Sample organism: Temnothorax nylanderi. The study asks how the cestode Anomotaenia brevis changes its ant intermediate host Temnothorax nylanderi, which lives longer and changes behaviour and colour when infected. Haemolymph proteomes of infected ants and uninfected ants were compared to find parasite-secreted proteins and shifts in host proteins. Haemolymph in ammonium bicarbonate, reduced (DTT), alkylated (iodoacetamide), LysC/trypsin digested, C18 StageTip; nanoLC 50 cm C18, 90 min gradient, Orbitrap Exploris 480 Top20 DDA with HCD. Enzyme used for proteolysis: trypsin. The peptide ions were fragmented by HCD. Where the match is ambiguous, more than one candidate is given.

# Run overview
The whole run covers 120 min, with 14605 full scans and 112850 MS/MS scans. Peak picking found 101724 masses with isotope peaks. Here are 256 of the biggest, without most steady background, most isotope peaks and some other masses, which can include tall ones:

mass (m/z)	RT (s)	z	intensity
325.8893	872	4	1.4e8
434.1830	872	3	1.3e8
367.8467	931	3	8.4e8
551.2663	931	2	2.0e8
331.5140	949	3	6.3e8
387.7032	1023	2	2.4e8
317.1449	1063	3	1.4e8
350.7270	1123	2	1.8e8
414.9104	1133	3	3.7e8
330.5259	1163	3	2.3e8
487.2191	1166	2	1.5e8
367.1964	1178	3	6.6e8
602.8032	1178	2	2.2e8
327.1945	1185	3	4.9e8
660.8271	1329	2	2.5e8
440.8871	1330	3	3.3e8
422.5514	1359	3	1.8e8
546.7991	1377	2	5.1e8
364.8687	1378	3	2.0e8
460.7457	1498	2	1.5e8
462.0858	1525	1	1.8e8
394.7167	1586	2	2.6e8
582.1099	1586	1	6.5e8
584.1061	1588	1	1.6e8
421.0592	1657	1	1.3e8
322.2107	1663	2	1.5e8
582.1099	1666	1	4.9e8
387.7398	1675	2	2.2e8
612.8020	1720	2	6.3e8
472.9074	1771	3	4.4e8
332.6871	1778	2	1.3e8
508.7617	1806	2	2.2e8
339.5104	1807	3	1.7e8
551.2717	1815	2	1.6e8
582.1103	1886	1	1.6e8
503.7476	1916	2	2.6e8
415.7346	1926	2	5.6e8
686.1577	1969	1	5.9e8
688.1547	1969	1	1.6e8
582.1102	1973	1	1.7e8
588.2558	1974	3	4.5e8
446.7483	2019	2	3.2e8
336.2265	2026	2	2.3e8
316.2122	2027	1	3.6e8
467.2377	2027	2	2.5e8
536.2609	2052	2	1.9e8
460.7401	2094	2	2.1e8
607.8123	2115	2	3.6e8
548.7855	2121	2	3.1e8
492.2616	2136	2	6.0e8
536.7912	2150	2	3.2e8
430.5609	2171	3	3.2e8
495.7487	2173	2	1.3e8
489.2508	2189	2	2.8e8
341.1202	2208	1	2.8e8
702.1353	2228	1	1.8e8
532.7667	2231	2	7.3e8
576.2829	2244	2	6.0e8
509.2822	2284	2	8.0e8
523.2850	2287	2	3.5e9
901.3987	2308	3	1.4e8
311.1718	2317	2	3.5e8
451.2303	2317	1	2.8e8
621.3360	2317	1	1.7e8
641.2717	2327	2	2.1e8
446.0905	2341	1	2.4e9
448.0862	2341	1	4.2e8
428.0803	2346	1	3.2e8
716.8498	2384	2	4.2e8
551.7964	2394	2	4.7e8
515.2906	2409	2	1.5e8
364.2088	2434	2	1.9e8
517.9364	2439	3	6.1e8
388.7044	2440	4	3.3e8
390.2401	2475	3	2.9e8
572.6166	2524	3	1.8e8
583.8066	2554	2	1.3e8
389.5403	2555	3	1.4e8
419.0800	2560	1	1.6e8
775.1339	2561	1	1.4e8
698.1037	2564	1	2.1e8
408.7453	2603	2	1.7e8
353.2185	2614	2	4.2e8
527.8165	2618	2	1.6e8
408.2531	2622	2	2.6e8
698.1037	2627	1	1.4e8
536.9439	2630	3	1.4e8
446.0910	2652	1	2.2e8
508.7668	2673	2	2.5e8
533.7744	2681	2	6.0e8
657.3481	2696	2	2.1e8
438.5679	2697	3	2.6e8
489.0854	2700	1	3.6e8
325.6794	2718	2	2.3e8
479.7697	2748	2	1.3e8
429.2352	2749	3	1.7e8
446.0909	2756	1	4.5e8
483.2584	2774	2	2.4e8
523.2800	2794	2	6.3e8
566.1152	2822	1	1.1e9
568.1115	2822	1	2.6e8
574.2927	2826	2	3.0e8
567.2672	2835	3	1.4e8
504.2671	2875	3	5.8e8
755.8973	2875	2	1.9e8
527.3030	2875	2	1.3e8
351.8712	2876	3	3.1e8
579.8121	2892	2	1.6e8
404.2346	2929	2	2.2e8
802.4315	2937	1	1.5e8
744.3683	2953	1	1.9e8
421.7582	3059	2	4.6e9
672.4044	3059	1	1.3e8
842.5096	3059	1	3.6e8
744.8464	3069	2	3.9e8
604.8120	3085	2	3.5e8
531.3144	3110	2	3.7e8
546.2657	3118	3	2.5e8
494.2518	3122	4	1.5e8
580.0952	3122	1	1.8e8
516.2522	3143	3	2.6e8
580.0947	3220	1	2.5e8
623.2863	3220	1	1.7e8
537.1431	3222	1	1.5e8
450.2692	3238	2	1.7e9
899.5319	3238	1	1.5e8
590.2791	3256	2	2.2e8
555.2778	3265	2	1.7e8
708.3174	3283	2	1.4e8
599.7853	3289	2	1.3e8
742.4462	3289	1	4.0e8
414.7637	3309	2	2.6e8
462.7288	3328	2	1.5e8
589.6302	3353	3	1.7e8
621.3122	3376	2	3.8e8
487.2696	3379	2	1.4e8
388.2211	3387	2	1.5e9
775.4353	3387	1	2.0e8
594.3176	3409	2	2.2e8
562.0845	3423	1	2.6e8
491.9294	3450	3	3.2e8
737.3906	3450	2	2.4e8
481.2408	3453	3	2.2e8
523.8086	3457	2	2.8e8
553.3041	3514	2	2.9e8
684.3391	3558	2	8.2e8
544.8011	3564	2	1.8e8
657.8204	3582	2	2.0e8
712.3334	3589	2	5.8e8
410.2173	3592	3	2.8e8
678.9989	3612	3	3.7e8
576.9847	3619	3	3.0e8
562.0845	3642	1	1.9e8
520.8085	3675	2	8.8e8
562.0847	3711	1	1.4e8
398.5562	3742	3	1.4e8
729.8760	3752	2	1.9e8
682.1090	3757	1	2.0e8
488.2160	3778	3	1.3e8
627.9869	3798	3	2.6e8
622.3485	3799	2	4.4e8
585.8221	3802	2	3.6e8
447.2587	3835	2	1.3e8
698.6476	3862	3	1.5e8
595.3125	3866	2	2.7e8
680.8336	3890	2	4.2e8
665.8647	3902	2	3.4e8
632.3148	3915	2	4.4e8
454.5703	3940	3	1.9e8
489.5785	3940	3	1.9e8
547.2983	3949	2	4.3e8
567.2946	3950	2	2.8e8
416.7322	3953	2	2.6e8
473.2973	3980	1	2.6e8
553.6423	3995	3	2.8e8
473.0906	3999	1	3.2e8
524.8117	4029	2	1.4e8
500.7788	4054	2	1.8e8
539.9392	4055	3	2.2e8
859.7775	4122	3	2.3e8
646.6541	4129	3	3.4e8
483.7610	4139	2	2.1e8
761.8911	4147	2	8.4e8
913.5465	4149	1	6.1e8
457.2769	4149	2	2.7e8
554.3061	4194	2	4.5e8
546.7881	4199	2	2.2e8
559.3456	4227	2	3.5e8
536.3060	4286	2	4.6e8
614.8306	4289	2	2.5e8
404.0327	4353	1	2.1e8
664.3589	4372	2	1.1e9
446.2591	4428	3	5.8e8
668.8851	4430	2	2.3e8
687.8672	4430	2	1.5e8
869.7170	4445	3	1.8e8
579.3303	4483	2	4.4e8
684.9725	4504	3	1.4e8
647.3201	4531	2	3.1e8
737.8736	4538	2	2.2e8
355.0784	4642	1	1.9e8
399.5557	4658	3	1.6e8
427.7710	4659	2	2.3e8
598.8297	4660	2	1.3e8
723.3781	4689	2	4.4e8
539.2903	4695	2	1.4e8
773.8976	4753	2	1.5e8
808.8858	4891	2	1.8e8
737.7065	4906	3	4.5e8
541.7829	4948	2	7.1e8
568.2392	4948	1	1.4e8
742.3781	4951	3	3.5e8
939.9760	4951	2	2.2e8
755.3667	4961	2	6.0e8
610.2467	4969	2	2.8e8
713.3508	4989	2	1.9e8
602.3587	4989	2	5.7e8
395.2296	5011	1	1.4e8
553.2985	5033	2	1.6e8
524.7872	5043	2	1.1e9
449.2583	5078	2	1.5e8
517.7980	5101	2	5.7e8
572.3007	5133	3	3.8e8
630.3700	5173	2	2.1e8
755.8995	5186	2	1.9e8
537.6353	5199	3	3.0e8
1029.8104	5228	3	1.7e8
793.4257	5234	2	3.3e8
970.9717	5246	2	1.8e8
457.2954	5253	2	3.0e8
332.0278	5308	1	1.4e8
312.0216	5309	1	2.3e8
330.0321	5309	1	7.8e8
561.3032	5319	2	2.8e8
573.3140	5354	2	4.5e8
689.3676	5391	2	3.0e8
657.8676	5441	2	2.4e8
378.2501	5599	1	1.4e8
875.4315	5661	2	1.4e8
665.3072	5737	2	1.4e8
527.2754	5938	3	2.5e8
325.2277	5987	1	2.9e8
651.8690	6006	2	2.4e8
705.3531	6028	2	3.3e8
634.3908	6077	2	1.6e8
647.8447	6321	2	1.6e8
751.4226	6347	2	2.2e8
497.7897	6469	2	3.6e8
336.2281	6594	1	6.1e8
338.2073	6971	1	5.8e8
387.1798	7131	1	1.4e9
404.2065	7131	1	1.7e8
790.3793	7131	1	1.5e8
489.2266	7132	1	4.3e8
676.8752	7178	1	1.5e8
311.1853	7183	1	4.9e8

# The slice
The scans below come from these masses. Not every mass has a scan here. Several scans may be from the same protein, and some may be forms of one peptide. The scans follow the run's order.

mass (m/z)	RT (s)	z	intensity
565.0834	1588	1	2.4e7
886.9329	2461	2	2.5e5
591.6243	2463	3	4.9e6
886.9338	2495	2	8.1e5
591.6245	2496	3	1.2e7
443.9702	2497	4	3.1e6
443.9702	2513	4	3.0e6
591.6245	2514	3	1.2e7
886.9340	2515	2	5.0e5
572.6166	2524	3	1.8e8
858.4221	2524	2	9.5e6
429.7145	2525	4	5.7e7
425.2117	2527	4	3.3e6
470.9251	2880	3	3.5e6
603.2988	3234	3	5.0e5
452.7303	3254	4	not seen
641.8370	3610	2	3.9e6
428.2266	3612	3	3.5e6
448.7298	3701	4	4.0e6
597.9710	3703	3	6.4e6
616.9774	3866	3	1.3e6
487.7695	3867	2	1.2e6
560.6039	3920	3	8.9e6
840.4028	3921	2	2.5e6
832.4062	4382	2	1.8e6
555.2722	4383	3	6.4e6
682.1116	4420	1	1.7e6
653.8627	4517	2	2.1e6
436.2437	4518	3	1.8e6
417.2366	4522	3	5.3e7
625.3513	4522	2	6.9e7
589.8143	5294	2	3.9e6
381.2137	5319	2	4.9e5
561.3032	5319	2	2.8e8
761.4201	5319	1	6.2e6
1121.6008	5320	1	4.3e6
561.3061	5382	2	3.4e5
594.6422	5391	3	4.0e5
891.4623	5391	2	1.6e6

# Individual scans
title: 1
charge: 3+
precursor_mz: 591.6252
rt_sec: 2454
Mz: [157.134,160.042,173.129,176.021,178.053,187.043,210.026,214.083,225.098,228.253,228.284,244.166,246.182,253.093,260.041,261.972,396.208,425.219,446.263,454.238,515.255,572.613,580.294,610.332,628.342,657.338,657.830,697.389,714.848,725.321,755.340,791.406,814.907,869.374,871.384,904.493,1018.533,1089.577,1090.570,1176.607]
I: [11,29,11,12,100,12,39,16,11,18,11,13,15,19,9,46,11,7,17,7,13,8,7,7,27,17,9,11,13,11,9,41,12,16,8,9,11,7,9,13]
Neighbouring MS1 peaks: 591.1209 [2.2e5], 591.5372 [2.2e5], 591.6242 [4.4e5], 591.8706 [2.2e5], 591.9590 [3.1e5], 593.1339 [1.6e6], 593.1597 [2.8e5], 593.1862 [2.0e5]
Proposed peptide: GSSLDHSANLYLH[+57.0215]SSK
Posterior probability: 70%
Also possible: n/a
Matched peaks: 515.26 (y4); 628.34 (y5); 791.41 (y6); 396.21 (y6(2+)); 904.49 (y7); 1018.53 (y8); 1089.58 (y9); 1176.61 (y10); 657.34 (y11(2+)); 714.85 (y12(2+)); 814.91 (y14(2+)); 755.34 (b8); 869.37 (b9); 610.33 (y5-H2O); 580.29 (y10-NH3(2+)); 214.08 (b3-H2O)

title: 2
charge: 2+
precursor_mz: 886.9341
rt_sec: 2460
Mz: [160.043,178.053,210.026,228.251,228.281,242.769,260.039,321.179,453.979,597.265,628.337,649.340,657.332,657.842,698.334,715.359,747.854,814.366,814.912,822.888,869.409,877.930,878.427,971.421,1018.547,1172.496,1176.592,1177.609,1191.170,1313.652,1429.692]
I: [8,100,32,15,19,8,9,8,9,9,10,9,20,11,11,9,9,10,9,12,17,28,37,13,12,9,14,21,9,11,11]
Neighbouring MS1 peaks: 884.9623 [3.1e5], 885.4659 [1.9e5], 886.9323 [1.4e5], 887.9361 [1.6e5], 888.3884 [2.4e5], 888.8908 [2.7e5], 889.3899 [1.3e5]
Proposed peptide: GSSLDHSANLYLH[+57.0215]SSK
Posterior probability: 40%
Also possible: n/a
Matched peaks: 321.18 (y3); 628.34 (y5); 1018.55 (y8); 1176.59 (y10); 1313.65 (y11); 657.33 (y11(2+)); 814.91 (y14(2+)); 597.27 (b6); 877.93 (p-H2O(2+)); 878.43 (p-NH3(2+))

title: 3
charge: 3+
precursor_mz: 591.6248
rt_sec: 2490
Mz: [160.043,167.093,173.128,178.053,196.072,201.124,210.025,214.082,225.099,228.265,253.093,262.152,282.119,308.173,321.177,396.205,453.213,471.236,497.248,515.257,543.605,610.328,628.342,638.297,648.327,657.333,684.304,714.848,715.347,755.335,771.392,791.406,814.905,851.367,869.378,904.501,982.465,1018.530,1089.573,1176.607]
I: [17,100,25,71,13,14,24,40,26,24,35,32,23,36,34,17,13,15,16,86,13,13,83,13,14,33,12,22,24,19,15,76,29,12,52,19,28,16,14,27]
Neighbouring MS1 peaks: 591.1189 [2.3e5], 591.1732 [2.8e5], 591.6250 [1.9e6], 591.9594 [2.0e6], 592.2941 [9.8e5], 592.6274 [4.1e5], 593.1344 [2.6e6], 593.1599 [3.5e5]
Proposed peptide: GSSLDHSANLYLH[+57.0215]SSK
Posterior probability: 90%
Also possible: n/a
Matched peaks: 321.18 (y3); 515.26 (y4); 628.34 (y5); 791.41 (y6); 396.21 (y6(2+)); 904.50 (y7); 1018.53 (y8); 1089.57 (y9); 1176.61 (y10); 657.33 (y11(2+)); 714.85 (y12(2+)); 771.39 (y13(2+)); 814.91 (y14(2+)); 543.61 (y14(3+)); 684.30 (b7); 755.34 (b8); 869.38 (b9); 982.47 (b10); 497.25 (y4-H2O); 610.33 (y5-H2O); 648.33 (y11-H2O(2+)); 214.08 (b3-H2O); 851.37 (b9-H2O); 173.13 (int SL-CO); 201.12 (int SL); 225.10 (int HS); 253.09 (int DH); 282.12 (int H[+57.0215]S); 308.17 (int LH[+57.0215]); 453.21 (int SLDH); 471.24 (int YLH[+57.0215]); 715.35 (y12(2+) 13C)

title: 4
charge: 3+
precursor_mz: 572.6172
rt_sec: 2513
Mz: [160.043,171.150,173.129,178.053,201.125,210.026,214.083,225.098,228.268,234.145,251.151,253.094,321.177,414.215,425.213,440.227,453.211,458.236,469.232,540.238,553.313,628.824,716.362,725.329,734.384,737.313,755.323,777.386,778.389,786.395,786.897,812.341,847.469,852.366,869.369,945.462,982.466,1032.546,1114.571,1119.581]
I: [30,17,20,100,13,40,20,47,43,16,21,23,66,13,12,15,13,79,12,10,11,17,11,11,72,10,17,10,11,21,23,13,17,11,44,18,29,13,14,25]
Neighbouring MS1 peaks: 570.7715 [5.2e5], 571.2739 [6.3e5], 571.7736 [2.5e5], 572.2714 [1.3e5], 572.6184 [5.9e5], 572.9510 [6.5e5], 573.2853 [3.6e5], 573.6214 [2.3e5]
Compared with scan 3, this peptide measures about 57.02 Da lighter. Shared peaks include that scan's b9, b10 and y3. Shifted by that mass: scan 3's y4 to 458.24, y6 to 734.38, y7 to 847.47, y9 to 1032.55, y10 to 1119.58.
Proposed peptide: GSSLDHSANLYLHSSK
Posterior probability: 99%
Also possible: n/a
Matched peaks: 234.15 (y2); 321.18 (y3); 458.24 (y4); 734.38 (y6); 847.47 (y7); 1032.55 (y9); 1119.58 (y10); 628.82 (y11(2+)); 786.40 (y14(2+)); 869.37 (b9); 982.47 (b10); 440.23 (y4-H2O); 553.31 (y5-H2O); 777.39 (y14-H2O(2+)); 214.08 (b3-H2O); 173.13 (int SL-CO); 201.13 (int SL); 225.10 (int HS); 251.15 (int LH); 253.09 (int DH); 414.22 (int YLH); 425.21 (int LHSS); 453.21 (int SLDH); 786.90 (y14(2+) 13C)

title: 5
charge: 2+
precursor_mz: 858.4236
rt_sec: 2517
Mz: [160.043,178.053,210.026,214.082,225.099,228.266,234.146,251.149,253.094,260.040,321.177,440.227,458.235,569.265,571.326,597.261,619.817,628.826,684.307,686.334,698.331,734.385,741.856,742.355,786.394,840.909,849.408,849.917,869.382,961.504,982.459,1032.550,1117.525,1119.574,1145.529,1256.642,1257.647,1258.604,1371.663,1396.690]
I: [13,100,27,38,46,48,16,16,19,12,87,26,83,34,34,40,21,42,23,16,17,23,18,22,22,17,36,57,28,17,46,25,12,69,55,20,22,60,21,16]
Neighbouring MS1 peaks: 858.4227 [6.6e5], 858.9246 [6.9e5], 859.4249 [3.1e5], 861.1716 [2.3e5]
Same neutral mass as scan 4, at another charge and at about the same time. Recurring here: scan 4's y2, y3, y4, y6, y9, y10, y11(2+) and y14(2+).
Proposed peptide: GSSLDHSANLYLHSSK
Posterior probability: 99%
Also possible: n/a
Matched peaks: 234.15 (y2); 321.18 (y3); 458.24 (y4); 571.33 (y5); 734.39 (y6); 961.50 (y8); 1032.55 (y9); 1119.57 (y10); 1256.64 (y11); 628.83 (y11(2+)); 1371.66 (y12); 686.33 (y12(2+)); 786.39 (y14(2+)); 597.26 (b6); 684.31 (b7); 869.38 (b9); 982.46 (b10); 1145.53 (b11); 1258.60 (b12); 698.33 (b13(2+)); 741.86 (b14(2+)); 440.23 (y4-H2O); 619.82 (y11-H2O(2+)); 214.08 (b3-H2O); 569.27 (a6); 1117.53 (a11); 849.41 (p-H2O(2+)); 849.92 (p-NH3(2+)); 225.10 (int HS); 251.15 (int LH); 253.09 (int DH); 742.36 (b14(2+) 13C); 1257.65 (y11 13C)

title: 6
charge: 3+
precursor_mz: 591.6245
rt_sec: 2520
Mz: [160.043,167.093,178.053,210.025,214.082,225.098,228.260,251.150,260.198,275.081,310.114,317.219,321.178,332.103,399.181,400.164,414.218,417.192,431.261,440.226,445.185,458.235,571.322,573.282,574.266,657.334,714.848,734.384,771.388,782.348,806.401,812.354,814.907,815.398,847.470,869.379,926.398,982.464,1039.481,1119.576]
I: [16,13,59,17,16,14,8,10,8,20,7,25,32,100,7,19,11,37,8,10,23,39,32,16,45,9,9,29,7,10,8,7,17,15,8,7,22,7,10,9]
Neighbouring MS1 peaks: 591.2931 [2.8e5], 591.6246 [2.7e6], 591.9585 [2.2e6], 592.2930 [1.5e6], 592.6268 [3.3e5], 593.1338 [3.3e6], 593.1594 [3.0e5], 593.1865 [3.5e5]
The same precursor as scan 3. A modification may sit on another residue here, which would move the fragments between the two sites. Shared peaks include that scan's y3, y11(2+), y12(2+), y13(2+) and y14(2+).
Proposed peptide: GSSLDH[+57.0215]SANLYLHSSK
Posterior probability: 90%
Also possible: n/a
Matched peaks: 321.18 (y3); 458.24 (y4); 571.32 (y5); 734.38 (y6); 847.47 (y7); 1119.58 (y10); 657.33 (y11(2+)); 714.85 (y12(2+)); 771.39 (y13(2+)); 814.91 (y14(2+)); 812.35 (b8); 926.40 (b9); 1039.48 (b10); 440.23 (y4-H2O); 214.08 (b3-H2O)

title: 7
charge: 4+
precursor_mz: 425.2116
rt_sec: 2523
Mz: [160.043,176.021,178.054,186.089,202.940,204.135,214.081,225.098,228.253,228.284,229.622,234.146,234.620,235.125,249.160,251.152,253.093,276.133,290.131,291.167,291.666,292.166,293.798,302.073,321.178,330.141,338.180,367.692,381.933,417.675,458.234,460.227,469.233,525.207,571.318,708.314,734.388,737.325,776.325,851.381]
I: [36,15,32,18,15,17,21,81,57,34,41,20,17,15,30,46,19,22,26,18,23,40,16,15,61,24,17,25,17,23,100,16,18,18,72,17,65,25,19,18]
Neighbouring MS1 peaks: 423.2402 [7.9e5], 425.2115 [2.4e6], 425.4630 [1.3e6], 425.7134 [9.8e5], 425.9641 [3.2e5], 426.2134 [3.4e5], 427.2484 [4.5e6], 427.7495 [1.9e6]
Proposed peptide: GSSLD[-18.0106]HSANLYLHSSK
Posterior probability: 30%
Also possible: GS[-18.0106]SLDHSANLYLHSSK (20%); GSS[-18.0106]LDHSANLYLHSSK (20%); GSSLDHS[-18.0106]ANLYLHSSK (15%)
Same sequence; the site is what is uncertain.
Matched peaks (first sequence): 234.15 (y2); 321.18 (y3); 458.23 (y4); 229.62 (y4(2+)); 571.32 (y5); 734.39 (y6); 367.69 (y6(2+)); 290.13 (b6(2+)); 737.33 (b8); 214.08 (b3-H2O); 417.68 (b9-NH3(2+)); 186.09 (int AN); 225.10 (int HS); 251.15 (int LH)

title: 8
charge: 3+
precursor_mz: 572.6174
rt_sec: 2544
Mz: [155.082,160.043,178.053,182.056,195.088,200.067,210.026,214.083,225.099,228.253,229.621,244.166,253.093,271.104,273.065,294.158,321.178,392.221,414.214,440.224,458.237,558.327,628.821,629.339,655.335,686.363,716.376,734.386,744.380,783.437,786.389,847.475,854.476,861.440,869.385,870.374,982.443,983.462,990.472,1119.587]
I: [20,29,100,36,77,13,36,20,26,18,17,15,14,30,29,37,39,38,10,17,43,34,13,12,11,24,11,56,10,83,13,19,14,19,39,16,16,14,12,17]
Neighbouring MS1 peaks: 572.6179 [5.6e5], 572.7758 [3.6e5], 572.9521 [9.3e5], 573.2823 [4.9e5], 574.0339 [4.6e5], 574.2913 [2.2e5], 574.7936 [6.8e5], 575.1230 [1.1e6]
Same precursor as scan 4. Recurring here: scan 4's b10, y3, y4, y6, y7, y10, y11(2+) and y14(2+).
Proposed peptide: GSSLDHSANLYLHSSK
Posterior probability: 90%
Also possible: n/a
Matched peaks: 321.18 (y3); 458.24 (y4); 229.62 (y4(2+)); 734.39 (y6); 847.48 (y7); 1119.59 (y10); 628.82 (y11(2+)); 786.39 (y14(2+)); 869.39 (b9); 982.44 (b10); 440.22 (y4-H2O); 716.38 (y6-H2O); 214.08 (b3-H2O); 414.21 (int YLH)

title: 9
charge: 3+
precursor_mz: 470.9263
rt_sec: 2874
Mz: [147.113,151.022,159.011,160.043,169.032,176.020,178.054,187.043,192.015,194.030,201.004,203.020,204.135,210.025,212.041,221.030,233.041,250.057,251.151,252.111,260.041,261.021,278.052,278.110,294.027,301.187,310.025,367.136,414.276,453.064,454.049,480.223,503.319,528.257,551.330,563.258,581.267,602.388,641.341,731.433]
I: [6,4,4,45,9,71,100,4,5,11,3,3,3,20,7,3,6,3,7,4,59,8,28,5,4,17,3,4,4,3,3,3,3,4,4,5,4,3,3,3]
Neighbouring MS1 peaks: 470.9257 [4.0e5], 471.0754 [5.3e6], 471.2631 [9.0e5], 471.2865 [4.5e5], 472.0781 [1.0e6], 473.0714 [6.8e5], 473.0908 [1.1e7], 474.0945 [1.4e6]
Proposed peptide: NHDLTVEVDLKK
Posterior probability: 90%
Also possible: n/a
Matched peaks: 147.11 (y1); 503.32 (y4); 602.39 (y5); 731.43 (y6); 252.11 (b2); 367.14 (b3); 480.22 (b4); 581.27 (b5); 563.26 (b5-H2O)

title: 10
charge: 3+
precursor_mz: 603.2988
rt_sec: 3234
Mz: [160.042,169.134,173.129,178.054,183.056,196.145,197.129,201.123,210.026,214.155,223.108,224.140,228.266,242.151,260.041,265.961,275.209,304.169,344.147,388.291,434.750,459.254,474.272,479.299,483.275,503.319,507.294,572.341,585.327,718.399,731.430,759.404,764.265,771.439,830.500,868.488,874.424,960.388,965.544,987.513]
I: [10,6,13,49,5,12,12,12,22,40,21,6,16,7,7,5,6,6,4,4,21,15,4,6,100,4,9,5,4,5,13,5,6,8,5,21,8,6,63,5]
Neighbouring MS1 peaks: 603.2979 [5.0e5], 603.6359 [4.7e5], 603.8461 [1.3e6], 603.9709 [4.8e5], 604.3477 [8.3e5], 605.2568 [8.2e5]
Relative to scan 9, this peptide measures about 397.12 Da heavier. Shared peaks include scan 9's y4 and y6. Shifted by that mass: that scan's b3 to 764.27 (b6 here).
Proposed peptide: SYM[+15.9949]NHDLTVEVDLKK
Posterior probability: 90%
Also possible: n/a
Matched peaks: 275.21 (y2); 388.29 (y3); 503.32 (y4); 731.43 (y6); 830.50 (y7); 764.27 (b6); 960.39 (b8-H2O); 223.11 (a2)
Probably mixed in: QIPPAQLPNTK, 2+, precursor 603.85. Ions: 242.15 (b2); 459.25 (y4); 507.29 (b5); 572.34 (y5); 771.44 (y7); 868.49 (y8); 965.54 (y9)

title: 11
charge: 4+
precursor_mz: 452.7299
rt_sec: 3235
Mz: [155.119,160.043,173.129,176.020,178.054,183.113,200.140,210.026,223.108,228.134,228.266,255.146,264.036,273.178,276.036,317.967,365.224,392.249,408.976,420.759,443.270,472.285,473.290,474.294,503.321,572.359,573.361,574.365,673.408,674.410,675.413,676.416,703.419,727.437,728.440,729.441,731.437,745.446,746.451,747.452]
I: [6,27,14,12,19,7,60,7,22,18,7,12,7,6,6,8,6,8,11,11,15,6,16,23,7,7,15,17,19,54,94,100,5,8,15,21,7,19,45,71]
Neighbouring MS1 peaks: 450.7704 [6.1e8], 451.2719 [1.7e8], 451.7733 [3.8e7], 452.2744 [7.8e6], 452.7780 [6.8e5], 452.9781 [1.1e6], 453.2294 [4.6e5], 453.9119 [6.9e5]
Proposed peptide: SYM[+15.9949]NHDLTVEVDLKK
Posterior probability: 60%
Also possible: n/a
Matched peaks: 503.32 (y4); 731.44 (y6); 223.11 (a2)

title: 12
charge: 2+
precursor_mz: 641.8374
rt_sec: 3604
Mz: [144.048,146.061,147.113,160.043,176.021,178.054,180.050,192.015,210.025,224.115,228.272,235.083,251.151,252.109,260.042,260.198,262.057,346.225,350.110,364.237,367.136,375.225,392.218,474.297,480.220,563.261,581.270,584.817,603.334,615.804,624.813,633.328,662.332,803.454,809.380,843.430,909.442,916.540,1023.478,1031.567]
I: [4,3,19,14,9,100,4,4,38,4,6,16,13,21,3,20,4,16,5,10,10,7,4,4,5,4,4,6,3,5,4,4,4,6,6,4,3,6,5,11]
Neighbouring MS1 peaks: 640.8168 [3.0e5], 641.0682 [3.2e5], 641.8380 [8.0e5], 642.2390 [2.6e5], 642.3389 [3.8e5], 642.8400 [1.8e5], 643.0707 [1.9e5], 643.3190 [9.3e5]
Relative to scan 9, the neutral mass is about 128.10 Da lighter. The peaks in common include that scan's b2, b3, b4, b5 and y1. Shifted by that mass: scan 9's y4 to 375.23 (y3 here), y5 to 474.30 (y4 here), y6 to 603.33 (y5 here).
Proposed peptide: NHDLTVEVDLK
Posterior probability: 99%
Also possible: n/a
Matched peaks: 147.11 (y1); 260.20 (y2); 375.23 (y3); 474.30 (y4); 603.33 (y5); 803.45 (y7); 916.54 (y8); 1031.57 (y9); 584.82 (y10(2+)); 252.11 (b2); 367.14 (b3); 480.22 (b4); 581.27 (b5); 809.38 (b7); 1023.48 (b9); 235.08 (b2-NH3); 350.11 (b3-NH3); 563.26 (b5-H2O); 662.33 (b6-H2O); 224.12 (a2); 633.33 (p-NH3(2+))

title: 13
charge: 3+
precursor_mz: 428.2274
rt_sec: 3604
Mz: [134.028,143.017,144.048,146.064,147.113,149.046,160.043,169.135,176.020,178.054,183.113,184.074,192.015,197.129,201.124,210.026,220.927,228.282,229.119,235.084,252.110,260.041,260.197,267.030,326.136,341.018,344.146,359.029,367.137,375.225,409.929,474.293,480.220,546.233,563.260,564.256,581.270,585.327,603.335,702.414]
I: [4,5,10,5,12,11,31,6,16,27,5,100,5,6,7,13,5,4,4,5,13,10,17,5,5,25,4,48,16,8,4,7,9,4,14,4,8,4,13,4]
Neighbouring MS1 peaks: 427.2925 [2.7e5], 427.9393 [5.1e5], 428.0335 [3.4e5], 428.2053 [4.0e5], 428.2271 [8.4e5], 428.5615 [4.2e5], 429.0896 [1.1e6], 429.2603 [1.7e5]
Same neutral mass as scan 12, at another charge and at about the same time. The peaks in common include scan 12's b3, b4, b5, y1, y2, y3, y4 and y5.
Proposed peptide: NHDLTVEVDLK
Posterior probability: 99%
Also possible: n/a
Matched peaks: 147.11 (y1); 260.20 (y2); 375.23 (y3); 474.29 (y4); 603.34 (y5); 252.11 (b2); 367.14 (b3); 184.07 (b3(2+)); 480.22 (b4); 581.27 (b5); 585.33 (y5-H2O); 235.08 (b2-NH3); 563.26 (b5-H2O); 183.11 (int TV-H2O); 201.12 (int TV); 229.12 (int DL); 326.14 (int EVD-H2O); 344.15 (int EVD)

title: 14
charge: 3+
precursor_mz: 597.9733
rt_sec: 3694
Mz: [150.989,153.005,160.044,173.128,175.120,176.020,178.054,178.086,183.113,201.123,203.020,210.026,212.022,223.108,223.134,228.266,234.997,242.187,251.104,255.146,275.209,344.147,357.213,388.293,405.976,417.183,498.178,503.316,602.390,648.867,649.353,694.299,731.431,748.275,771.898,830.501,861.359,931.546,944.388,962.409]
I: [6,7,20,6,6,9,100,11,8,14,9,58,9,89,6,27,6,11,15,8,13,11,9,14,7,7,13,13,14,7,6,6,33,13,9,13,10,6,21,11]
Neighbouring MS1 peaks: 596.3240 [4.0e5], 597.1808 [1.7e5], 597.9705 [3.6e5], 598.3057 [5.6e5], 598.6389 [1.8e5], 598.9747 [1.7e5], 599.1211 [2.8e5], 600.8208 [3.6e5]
Relative to scan 10, the neutral mass is about 15.98 Da lighter. The peaks in common include that scan's y2, y3, y4, y6 and y7. Shifted by that mass: that scan's b6 to 748.28.
Proposed peptide: SYMNHDLTVEVDLKK
Posterior probability: 99%
Also possible: n/a
Matched peaks: 275.21 (y2); 388.29 (y3); 503.32 (y4); 602.39 (y5); 731.43 (y6); 830.50 (y7); 931.55 (y8); 648.87 (y11(2+)); 251.10 (b2); 748.28 (b6); 861.36 (b7); 962.41 (b8); 357.21 (y6-H2O(2+)); 944.39 (b8-H2O); 694.30 (b12-NH3(2+)); 223.11 (a2); 173.13 (int TV-CO); 183.11 (int TV-H2O); 201.12 (int TV); 242.19 (int LK); 344.15 (int EVD); 498.18 (int MNHD)

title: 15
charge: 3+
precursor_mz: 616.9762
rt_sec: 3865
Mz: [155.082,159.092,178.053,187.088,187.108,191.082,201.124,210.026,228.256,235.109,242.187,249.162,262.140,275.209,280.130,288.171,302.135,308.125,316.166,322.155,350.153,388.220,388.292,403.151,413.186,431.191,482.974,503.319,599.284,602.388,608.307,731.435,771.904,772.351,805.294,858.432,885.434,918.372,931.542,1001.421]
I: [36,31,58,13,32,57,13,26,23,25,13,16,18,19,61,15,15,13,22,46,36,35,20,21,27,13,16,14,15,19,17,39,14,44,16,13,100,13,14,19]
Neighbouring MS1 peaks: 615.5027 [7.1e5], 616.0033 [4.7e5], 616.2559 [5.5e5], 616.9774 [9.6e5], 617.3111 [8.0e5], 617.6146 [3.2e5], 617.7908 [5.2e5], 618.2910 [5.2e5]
Compared with scan 14, this peptide measures about 57.01 Da heavier. Recurring here: scan 14's y2, y3, y4, y5, y6 and y8. Moved by the same mass: scan 14's b6 to 805.29, b7 to 918.37.
Proposed peptide: [+57.0215]-SYMNHDLTVEVDLKK
Posterior probability: 65%
Also possible: n/a
Matched peaks: 275.21 (y2); 388.29 (y3); 503.32 (y4); 602.39 (y5); 731.44 (y6); 931.54 (y8); 308.13 (b2); 805.29 (b6); 403.15 (b6(2+)); 918.37 (b7); 1001.42 (b8-H2O); 280.13 (a2)

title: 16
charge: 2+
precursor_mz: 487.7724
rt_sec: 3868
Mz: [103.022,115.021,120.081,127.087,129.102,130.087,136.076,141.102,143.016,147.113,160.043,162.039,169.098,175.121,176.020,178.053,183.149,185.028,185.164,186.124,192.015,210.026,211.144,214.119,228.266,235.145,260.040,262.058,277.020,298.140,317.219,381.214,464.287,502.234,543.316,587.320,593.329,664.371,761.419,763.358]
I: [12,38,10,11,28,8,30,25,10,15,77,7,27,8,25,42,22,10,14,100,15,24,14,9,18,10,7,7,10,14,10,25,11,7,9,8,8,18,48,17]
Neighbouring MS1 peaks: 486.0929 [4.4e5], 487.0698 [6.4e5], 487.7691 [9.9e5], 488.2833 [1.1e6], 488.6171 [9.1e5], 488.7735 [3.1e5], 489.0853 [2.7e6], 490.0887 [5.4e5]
Proposed peptide: NVPAEFGLK
Posterior probability: 99%
Also possible: n/a
Matched peaks: 147.11 (y1); 317.22 (y3); 464.29 (y4); 593.33 (y5); 664.37 (y6); 761.42 (y7); 381.21 (y7(2+)); 214.12 (b2); 129.10 (y1-H2O); 130.09 (y1-NH3); 186.12 (a2); 298.14 (int PAE); 502.23 (int PAEFG); 120.08 (imm(F))

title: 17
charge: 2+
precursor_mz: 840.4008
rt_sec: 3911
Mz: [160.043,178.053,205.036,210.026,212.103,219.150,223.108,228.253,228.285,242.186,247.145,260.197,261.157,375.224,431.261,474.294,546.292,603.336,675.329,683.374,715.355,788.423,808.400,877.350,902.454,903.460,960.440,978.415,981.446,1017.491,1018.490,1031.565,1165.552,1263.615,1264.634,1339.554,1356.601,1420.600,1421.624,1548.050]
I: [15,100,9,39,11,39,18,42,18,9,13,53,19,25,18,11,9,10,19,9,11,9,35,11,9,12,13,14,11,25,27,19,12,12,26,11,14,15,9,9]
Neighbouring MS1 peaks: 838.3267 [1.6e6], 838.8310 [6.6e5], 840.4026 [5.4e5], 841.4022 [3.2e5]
Against scan 10, this peptide measures about 128.09 Da lighter. Moved by the same mass: scan 10's y3 to 260.20 (y2 here), y4 to 375.22 (y3 here), y6 to 603.34 (y5 here).
Proposed peptide: SYM[+15.9949]NHDLTVEVDLK
Posterior probability: 99%
Also possible: n/a
Matched peaks: 260.20 (y2); 375.22 (y3); 474.29 (y4); 603.34 (y5); 1031.57 (y9); 715.36 (y12(2+)); 877.35 (b7); 1420.60 (b12); 242.19 (y2-H2O); 1356.60 (b12-CH4SO); 223.11 (a2); 808.40 (p-CH4SO(2+))

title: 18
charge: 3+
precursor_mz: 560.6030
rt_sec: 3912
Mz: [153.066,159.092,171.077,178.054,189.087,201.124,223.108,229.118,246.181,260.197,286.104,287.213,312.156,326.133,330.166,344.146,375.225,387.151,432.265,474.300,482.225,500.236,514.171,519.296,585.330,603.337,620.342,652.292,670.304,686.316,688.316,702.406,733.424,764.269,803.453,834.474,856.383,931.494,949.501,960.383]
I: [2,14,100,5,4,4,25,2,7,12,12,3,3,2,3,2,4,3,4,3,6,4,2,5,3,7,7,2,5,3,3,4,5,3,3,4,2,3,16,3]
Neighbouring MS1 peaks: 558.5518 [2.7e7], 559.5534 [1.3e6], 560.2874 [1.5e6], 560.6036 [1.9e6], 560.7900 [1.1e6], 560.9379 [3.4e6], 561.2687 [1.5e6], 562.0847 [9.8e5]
Same neutral mass as scan 17, at another charge and at about the same time. Recurring here: scan 17's y2, y3 and y5.
Proposed peptide: SYM[+15.9949]NHDLTVEVDLK
Posterior probability: 99%
Also possible: n/a
Matched peaks: 260.20 (y2); 375.23 (y3); 603.34 (y5); 702.41 (y6); 803.45 (y7); 764.27 (b6); 585.33 (y5-H2O); 960.38 (b8-H2O); 223.11 (a2); 312.16 (int DLT-H2O); 326.13 (int EVD-H2O); 330.17 (int DLT); 344.15 (int EVD); 514.17 (int M[+15.9949]NHD)

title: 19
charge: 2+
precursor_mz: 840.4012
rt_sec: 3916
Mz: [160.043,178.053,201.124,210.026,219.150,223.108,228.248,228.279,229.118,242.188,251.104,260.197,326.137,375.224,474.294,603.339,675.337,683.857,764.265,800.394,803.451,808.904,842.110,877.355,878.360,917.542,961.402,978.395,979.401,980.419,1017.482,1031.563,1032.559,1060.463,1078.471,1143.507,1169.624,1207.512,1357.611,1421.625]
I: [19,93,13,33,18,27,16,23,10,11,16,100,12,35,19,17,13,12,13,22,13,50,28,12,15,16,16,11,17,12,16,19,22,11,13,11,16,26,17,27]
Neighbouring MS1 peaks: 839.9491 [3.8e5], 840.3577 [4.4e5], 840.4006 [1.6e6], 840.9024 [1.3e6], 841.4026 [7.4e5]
The same neutral mass as scan 18, in a different charge state and at about the same time. Recurring here: scan 18's b6, y2, y3, y5 and y7.
Proposed peptide: SYM[+15.9949]NHDLTVEVDLK
Posterior probability: 99%
Also possible: n/a
Matched peaks: 260.20 (y2); 375.22 (y3); 474.29 (y4); 603.34 (y5); 803.45 (y7); 1031.56 (y9); 251.10 (b2); 764.27 (b6); 877.36 (b7); 978.40 (b8); 242.19 (y2-H2O); 223.11 (a2); 1032.56 (y9 13C)

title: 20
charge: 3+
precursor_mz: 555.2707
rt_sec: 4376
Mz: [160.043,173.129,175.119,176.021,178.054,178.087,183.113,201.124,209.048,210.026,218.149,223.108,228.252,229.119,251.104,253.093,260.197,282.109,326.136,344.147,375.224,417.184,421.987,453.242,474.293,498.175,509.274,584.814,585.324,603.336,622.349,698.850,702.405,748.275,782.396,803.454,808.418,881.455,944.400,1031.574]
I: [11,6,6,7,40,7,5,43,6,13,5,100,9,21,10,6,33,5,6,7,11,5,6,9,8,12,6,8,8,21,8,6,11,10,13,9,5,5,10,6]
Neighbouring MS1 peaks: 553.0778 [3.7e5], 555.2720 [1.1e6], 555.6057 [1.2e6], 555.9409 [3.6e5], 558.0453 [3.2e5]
Relative to scan 17, this peptide measures about 16.00 Da lighter. Recurring here: scan 17's y2, y3, y4 and y5.
Proposed peptide: SYMNHDLTVEVDLK
Posterior probability: 99%
Also possible: n/a
Matched peaks: 260.20 (y2); 375.22 (y3); 474.29 (y4); 603.34 (y5); 702.41 (y6); 803.45 (y7); 584.81 (y10(2+)); 251.10 (b2); 748.28 (b6); 585.32 (y5-H2O); 698.85 (y12-NH3(2+)); 944.40 (b8-H2O); 223.11 (a2); 173.13 (int TV-CO); 183.11 (int TV-H2O); 201.12 (int TV); 229.12 (int DL); 253.09 (int HD); 326.14 (int EVD-H2O); 344.15 (int EVD); 498.18 (int MNHD)

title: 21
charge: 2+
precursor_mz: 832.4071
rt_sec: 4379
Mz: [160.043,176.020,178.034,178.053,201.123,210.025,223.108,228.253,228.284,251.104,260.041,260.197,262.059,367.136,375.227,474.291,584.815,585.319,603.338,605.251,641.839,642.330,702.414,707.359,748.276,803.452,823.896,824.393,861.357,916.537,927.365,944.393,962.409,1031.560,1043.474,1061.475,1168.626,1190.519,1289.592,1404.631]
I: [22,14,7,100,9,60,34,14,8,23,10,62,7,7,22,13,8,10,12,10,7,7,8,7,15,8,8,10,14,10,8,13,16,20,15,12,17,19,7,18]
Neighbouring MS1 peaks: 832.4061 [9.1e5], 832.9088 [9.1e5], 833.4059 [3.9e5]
Same neutral mass as scan 20, at another charge and at about the same time. The peaks in common include that scan's b6, y2, y3, y4, y5, y6, y7 and y10(2+).
Proposed peptide: SYMNHDLTVEVDLK
Posterior probability: 99%
Also possible: n/a
Matched peaks: 260.20 (y2); 375.23 (y3); 474.29 (y4); 603.34 (y5); 702.41 (y6); 803.45 (y7); 916.54 (y8); 1031.56 (y9); 1168.63 (y10); 584.82 (y10(2+)); 641.84 (y11(2+)); 707.36 (y12(2+)); 251.10 (b2); 748.28 (b6); 861.36 (b7); 962.41 (b8); 1061.48 (b9); 1190.52 (b10); 1289.59 (b11); 1404.63 (b12); 585.32 (y5-H2O); 944.39 (b8-H2O); 1043.47 (b9-H2O); 223.11 (a2); 823.90 (p-NH3(2+)); 201.12 (int TV); 367.14 (int NHD); 824.39 (p-NH3(2+) 13C)

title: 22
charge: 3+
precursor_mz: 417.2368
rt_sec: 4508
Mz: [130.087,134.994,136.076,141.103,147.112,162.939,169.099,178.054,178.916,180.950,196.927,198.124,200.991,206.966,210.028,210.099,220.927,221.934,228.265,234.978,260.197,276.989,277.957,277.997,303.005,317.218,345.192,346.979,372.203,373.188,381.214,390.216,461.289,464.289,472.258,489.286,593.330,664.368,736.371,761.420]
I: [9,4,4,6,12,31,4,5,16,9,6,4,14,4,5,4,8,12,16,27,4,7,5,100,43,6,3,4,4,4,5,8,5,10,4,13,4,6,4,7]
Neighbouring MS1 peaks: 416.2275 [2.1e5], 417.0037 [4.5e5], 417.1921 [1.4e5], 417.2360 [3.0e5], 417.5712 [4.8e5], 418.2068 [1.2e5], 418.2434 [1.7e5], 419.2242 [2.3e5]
Relative to scan 16, this peptide measures about 275.16 Da heavier. Recurring here: scan 16's y1, y3, y4, y5, y6, y7 and y7(2+). Moved by the same mass: that scan's b2 to 489.29 (b4 here).
Proposed peptide: KFNVPAEFGLK
Posterior probability: 99%
Also possible: n/a
Matched peaks: 147.11 (y1); 260.20 (y2); 317.22 (y3); 464.29 (y4); 593.33 (y5); 664.37 (y6); 761.42 (y7); 381.21 (y7(2+)); 390.22 (b3); 489.29 (b4); 130.09 (y1-NH3); 372.20 (b3-H2O); 373.19 (b3-NH3); 472.26 (b4-NH3); 461.29 (a4)

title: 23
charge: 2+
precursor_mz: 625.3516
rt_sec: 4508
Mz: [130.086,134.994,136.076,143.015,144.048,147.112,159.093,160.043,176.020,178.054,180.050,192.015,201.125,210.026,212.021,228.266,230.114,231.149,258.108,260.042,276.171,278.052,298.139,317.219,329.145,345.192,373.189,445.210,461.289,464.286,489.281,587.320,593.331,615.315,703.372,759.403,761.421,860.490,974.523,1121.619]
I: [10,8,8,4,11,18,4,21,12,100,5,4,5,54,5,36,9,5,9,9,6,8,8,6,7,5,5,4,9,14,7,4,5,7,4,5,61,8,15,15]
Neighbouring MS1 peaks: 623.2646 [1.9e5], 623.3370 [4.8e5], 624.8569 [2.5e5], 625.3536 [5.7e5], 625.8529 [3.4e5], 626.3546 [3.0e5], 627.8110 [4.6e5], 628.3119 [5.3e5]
The same neutral mass as scan 22, at another charge and at about the same time. Shared peaks include scan 22's b4, y1, y3, y4, y5 and y7.
Proposed peptide: KFNVPAEFGLK
Posterior probability: 99%
Also possible: n/a
Matched peaks: 147.11 (y1); 317.22 (y3); 464.29 (y4); 593.33 (y5); 761.42 (y7); 860.49 (y8); 974.52 (y9); 276.17 (b2); 489.28 (b4); 130.09 (y1-NH3); 373.19 (b3-NH3); 461.29 (a4); 298.14 (int PAE); 445.21 (int PAEF); 615.32 (int PAEFGL)

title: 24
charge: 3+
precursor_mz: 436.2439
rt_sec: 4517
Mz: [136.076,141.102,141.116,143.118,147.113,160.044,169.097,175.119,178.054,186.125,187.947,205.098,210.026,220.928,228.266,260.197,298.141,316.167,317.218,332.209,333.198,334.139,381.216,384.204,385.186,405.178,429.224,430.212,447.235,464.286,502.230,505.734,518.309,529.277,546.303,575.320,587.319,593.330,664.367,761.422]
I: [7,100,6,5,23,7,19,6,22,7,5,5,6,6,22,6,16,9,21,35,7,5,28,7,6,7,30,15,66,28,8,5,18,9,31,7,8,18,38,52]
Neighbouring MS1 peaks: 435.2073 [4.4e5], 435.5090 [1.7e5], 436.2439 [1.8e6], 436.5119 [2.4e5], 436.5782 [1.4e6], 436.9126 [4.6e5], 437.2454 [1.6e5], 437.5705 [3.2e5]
Compared with scan 23, this peptide measures about 57.02 Da heavier. Shared peaks include that scan's y1, y3, y4, y5 and y7. Shifted by that mass: scan 23's b2 to 333.20, b4 to 546.30.
Proposed peptide: [+57.0215]-KFNVPAEFGLK
Posterior probability: 90%
Also possible: n/a
Matched peaks: 147.11 (y1); 260.20 (y2); 317.22 (y3); 464.29 (y4); 593.33 (y5); 664.37 (y6); 761.42 (y7); 381.22 (y7(2+)); 186.13 (b1); 333.20 (b2); 447.24 (b3); 546.30 (b4); 575.32 (y5-H2O); 316.17 (b2-NH3); 429.22 (b3-H2O); 430.21 (b3-NH3); 529.28 (b4-NH3); 518.31 (a4); 141.10 (int PA-CO); 169.10 (int PA); 205.10 (int FG); 298.14 (int PAE); 334.14 (int EFG); 405.18 (int AEFG); 502.23 (int PAEFG)

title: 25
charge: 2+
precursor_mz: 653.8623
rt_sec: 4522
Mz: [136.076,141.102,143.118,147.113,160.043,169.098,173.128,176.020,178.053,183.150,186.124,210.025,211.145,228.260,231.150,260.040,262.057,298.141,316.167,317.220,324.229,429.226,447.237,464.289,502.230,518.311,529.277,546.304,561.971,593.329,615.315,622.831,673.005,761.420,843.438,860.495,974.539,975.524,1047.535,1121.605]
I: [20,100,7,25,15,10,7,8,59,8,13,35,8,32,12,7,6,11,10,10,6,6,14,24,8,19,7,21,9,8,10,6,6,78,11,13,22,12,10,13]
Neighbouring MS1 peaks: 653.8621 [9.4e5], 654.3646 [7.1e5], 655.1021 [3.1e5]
The same neutral mass as scan 24, at another charge and at about the same time. Recurring here: scan 24's b1, b3, b4, y1, y3, y4, y5 and y7.
Proposed peptide: [+57.0215]-KFNVPAEFGLK
Posterior probability: 85%
Also possible: K[+57.0215]FNVPAEFGLK (5%)
Same sequence; the site is what is uncertain.
Matched peaks (first sequence): 147.11 (y1); 317.22 (y3); 464.29 (y4); 593.33 (y5); 761.42 (y7); 860.50 (y8); 974.54 (y9); 1121.61 (y10); 186.12 (b1); 447.24 (b3); 546.30 (b4); 843.44 (b7); 1047.54 (b9); 316.17 (b2-NH3); 429.23 (b3-H2O); 529.28 (b4-NH3); 518.31 (a4); 141.10 (int PA-CO); 169.10 (int PA); 298.14 (int PAE); 502.23 (int PAEFG); 615.32 (int PAEFGL)

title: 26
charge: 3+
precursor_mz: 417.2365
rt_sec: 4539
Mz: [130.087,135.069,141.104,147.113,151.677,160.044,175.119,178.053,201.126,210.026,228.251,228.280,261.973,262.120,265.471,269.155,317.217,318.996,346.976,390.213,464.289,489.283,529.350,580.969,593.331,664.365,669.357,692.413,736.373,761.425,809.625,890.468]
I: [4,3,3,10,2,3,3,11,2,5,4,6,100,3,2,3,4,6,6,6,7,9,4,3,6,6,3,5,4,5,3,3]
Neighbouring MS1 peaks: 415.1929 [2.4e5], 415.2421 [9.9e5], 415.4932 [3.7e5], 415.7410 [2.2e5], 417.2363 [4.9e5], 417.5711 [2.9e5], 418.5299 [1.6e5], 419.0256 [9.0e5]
The same precursor as scan 22. The peaks in common include that scan's b3, b4, y1, y3, y4, y5, y6 and y7.
Proposed peptide: KFNVPAEFGLK
Posterior probability: 99%
Also possible: n/a
Matched peaks: 147.11 (y1); 317.22 (y3); 464.29 (y4); 593.33 (y5); 664.37 (y6); 761.43 (y7); 390.21 (b3); 489.28 (b4); 130.09 (y1-NH3)

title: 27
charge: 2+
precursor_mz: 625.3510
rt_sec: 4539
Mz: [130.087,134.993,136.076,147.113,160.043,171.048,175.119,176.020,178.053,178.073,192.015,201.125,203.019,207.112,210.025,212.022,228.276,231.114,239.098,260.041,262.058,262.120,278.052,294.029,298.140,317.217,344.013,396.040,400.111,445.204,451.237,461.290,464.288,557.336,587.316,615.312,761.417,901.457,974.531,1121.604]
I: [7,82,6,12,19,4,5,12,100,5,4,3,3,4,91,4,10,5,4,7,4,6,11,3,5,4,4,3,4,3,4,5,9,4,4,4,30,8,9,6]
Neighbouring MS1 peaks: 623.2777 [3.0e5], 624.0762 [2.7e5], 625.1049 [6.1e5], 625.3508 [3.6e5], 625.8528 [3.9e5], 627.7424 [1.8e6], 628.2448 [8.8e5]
Same neutral mass as scan 26, in a different charge state and at about the same time. The peaks in common include that scan's y1, y3, y4 and y7.
Proposed peptide: KFNVPAEFGLK
Posterior probability: 99%
Also possible: n/a
Matched peaks: 147.11 (y1); 317.22 (y3); 464.29 (y4); 761.42 (y7); 974.53 (y9); 1121.60 (y10); 130.09 (y1-NH3)

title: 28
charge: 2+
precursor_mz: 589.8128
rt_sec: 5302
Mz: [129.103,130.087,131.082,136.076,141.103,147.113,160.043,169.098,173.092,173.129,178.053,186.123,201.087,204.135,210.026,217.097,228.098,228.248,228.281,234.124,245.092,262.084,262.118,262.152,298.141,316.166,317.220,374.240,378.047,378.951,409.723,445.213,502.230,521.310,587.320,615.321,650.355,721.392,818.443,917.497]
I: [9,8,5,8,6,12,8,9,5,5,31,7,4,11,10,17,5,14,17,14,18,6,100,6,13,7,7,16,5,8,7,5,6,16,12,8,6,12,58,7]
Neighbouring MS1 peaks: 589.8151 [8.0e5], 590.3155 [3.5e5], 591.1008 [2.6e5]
Proposed peptide: unassigned

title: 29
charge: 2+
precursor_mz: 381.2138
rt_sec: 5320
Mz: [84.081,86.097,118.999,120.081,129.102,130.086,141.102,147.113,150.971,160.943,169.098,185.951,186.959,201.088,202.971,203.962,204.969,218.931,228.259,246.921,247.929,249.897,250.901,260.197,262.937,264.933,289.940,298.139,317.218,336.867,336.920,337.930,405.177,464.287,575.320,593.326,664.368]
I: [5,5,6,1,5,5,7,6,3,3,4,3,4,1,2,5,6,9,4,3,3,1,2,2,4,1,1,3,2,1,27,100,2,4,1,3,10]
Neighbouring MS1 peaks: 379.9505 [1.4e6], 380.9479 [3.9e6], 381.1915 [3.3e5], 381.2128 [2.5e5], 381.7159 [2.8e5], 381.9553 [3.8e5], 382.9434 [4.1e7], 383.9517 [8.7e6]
Compared with scan 16, the neutral mass is about 213.12 Da lighter. Shared peaks include scan 16's y1, y3, y4, y5 and y6.
Proposed peptide: PAEFGLK
Posterior probability: 99%
Also possible: n/a
Matched peaks: 147.11 (y1); 260.20 (y2); 317.22 (y3); 464.29 (y4); 593.33 (y5); 664.37 (y6); 169.10 (b2); 298.14 (b3); 129.10 (y1-H2O); 130.09 (y1-NH3); 575.32 (y5-H2O); 141.10 (a2); 405.18 (int AEFG); 84.08 (imm(K-NH3)); 86.10 (imm(L/I)); 120.08 (imm(F))

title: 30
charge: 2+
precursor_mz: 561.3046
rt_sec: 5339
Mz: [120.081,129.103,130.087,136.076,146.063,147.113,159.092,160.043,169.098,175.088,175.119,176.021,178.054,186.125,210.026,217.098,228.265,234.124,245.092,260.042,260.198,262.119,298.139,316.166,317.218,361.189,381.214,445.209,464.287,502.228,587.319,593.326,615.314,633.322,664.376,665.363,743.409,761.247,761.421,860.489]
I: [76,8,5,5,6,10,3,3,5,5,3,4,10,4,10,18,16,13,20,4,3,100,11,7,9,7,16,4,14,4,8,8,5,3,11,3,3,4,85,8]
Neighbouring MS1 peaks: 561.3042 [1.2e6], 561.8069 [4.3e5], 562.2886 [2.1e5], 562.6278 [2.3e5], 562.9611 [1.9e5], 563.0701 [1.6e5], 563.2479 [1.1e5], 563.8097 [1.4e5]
Against scan 27, this peptide measures about 128.09 Da lighter. The peaks in common include scan 27's y1, y3, y4 and y7.
Proposed peptide: FNVPAEFGLK
Posterior probability: 99%
Also possible: n/a
Matched peaks: 147.11 (y1); 260.20 (y2); 317.22 (y3); 464.29 (y4); 593.33 (y5); 761.42 (y7); 381.21 (y7(2+)); 860.49 (y8); 262.12 (b2); 361.19 (b3); 129.10 (y1-H2O); 130.09 (y1-NH3); 743.41 (y7-H2O); 245.09 (b2-NH3); 234.12 (a2); 169.10 (int PA); 298.14 (int PAE); 445.21 (int PAEF); 502.23 (int PAEFG); 615.31 (int PAEFGL); 120.08 (imm(F))

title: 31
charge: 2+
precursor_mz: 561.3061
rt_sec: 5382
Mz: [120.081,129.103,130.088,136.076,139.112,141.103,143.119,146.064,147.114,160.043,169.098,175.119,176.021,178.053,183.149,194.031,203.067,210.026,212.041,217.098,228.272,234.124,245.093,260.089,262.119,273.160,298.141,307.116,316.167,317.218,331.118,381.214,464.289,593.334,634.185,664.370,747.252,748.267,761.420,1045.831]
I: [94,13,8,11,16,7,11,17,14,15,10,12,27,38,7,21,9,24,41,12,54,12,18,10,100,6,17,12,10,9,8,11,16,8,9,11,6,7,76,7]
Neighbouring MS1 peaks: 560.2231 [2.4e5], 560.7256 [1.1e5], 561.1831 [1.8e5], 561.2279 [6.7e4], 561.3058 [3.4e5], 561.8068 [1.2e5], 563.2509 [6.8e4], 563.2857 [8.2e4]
Same precursor as scan 30. Shared peaks include scan 30's b2, y1, y3, y4, y5, y7 and y7(2+).
Proposed peptide: FNVPAEFGLK
Posterior probability: 99%
Also possible: n/a
Matched peaks: 147.11 (y1); 317.22 (y3); 464.29 (y4); 593.33 (y5); 664.37 (y6); 761.42 (y7); 381.21 (y7(2+)); 262.12 (b2); 129.10 (y1-H2O); 130.09 (y1-NH3); 245.09 (b2-NH3); 234.12 (a2); 141.10 (int PA-CO); 169.10 (int PA); 298.14 (int PAE); 120.08 (imm(F))

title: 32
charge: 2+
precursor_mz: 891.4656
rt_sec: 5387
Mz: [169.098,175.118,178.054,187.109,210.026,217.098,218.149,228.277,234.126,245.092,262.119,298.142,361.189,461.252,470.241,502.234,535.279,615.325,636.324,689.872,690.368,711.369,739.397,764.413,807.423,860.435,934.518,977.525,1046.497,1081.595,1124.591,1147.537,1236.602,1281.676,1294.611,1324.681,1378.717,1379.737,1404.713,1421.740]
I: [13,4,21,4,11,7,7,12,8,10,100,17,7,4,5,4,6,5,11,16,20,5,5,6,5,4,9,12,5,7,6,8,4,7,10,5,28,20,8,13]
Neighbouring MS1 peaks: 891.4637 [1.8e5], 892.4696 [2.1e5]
Against scan 31, this peptide measures about 660.32 Da heavier. Recurring here: that scan's b2. Shifted by that mass: that scan's y1 to 807.42 (y7 here), y3 to 977.53 (y9 here), y4 to 1124.59 (y10 here), y6 to 1324.68 (y12 here), y7 to 1421.74 (y13 here).
Proposed peptide: FNVPAEFGLK[+43.0058]TSTEAK
Posterior probability: 90%
Also possible: n/a
Matched peaks: 218.15 (y2); 535.28 (y5); 636.32 (y6); 807.42 (y7); 977.53 (y9); 1124.59 (y10); 1324.68 (y12); 1421.74 (y13); 711.37 (y13(2+)); 262.12 (b2); 361.19 (b3); 1236.60 (y11-NH3); 1404.71 (y13-NH3); 245.09 (b2-NH3); 615.33 (b11-H2O(2+)); 234.13 (a2); 169.10 (int PA); 298.14 (int PAE); 502.23 (int PAEFG)

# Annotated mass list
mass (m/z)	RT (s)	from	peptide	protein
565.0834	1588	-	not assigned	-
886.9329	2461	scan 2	GSSLDHSANLYLH[+57.0215]SSK (only a guess)	Apolipophorins (A0A4S2KSG0), if the peptide is right
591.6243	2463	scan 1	GSSLDHSANLYLH[+57.0215]SSK (uncertain)	Apolipophorins (A0A4S2KSG0), if the peptide is right
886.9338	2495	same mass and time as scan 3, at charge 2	GSSLDHSANLYLH[+57.0215]SSK	Apolipophorins (A0A4S2KSG0)
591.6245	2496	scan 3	GSSLDHSANLYLH[+57.0215]SSK	Apolipophorins (A0A4S2KSG0)
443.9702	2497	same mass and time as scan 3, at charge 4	GSSLDHSANLYLH[+57.0215]SSK	Apolipophorins (A0A4S2KSG0)
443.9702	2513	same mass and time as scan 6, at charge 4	GSSLDH[+57.0215]SANLYLHSSK	Apolipophorins (A0A4S2KSG0)
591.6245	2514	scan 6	GSSLDH[+57.0215]SANLYLHSSK	Apolipophorins (A0A4S2KSG0)
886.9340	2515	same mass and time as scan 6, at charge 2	GSSLDH[+57.0215]SANLYLHSSK	Apolipophorins (A0A4S2KSG0)
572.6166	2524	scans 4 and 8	GSSLDHSANLYLHSSK	Apolipophorins (A0A4S2KSG0)
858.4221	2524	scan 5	GSSLDHSANLYLHSSK	Apolipophorins (A0A4S2KSG0)
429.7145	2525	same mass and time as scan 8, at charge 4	GSSLDHSANLYLHSSK	Apolipophorins (A0A4S2KSG0)
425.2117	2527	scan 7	GSSLD[-18.0106]HSANLYLHSSK (site uncertain)	Apolipophorins (A0A4S2KSG0)
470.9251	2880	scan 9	NHDLTVEVDLKK	Apolipophorins (A0A4S2KSG0)
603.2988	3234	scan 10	SYM[+15.9949]NHDLTVEVDLKK	Apolipophorins (A0A4S2KSG0)
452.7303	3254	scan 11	SYM[+15.9949]NHDLTVEVDLKK (uncertain)	Apolipophorins (A0A4S2KSG0), if the peptide is right
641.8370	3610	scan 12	NHDLTVEVDLK	Apolipophorins (A0A4S2KSG0)
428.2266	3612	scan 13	NHDLTVEVDLK	Apolipophorins (A0A4S2KSG0)
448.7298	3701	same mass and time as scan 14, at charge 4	SYMNHDLTVEVDLKK	Apolipophorins (A0A4S2KSG0)
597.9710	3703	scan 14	SYMNHDLTVEVDLKK	Apolipophorins (A0A4S2KSG0)
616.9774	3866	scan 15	[+57.0215]-SYMNHDLTVEVDLKK (uncertain)	Apolipophorins (A0A4S2KSG0), if the peptide is right
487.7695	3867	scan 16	NVPAEFGLK	Apolipophorins (A0A4S2KSG0)
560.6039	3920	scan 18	SYM[+15.9949]NHDLTVEVDLK	Apolipophorins (A0A4S2KSG0)
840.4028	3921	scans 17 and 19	SYM[+15.9949]NHDLTVEVDLK	Apolipophorins (A0A4S2KSG0)
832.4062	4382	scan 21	SYMNHDLTVEVDLK	Apolipophorins (A0A4S2KSG0)
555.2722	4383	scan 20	SYMNHDLTVEVDLK	Apolipophorins (A0A4S2KSG0)
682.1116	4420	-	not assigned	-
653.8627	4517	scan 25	[+57.0215]-KFNVPAEFGLK (site uncertain)	Apolipophorins (A0A4S2KSG0)
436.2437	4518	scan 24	[+57.0215]-KFNVPAEFGLK	Apolipophorins (A0A4S2KSG0)
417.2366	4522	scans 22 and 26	KFNVPAEFGLK	Apolipophorins (A0A4S2KSG0)
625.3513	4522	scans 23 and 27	KFNVPAEFGLK	Apolipophorins (A0A4S2KSG0)
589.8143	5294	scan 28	not assigned	-
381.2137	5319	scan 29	PAEFGLK	Apolipophorins (A0A4S2KSG0)
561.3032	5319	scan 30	FNVPAEFGLK	Apolipophorins (A0A4S2KSG0)
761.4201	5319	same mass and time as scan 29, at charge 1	PAEFGLK	Apolipophorins (A0A4S2KSG0)
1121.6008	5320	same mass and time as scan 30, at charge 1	FNVPAEFGLK	Apolipophorins (A0A4S2KSG0)
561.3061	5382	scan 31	FNVPAEFGLK	Apolipophorins (A0A4S2KSG0)
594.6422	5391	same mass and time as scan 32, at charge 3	FNVPAEFGLK[+43.0058]TSTEAK	Apolipophorins (A0A4S2KSG0)
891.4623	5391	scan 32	FNVPAEFGLK[+43.0058]TSTEAK	Apolipophorins (A0A4S2KSG0)

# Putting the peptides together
- Scans 3, 4, 5, 6, 7, 8, 9, 10, 12, 13, 14, 16, 17, 18, 19, 20, 21, 22, 23, 24, 25, 26, 27, 29, 30, 31 and 32: 10 peptides of Apolipophorins (DBV15_00558, A0A4S2KSG0, Temnothorax longispinosus). These scans cover residues 2139-2185 of its 3437 residues. Scans 1, 2, 11 and 15 may belong here too.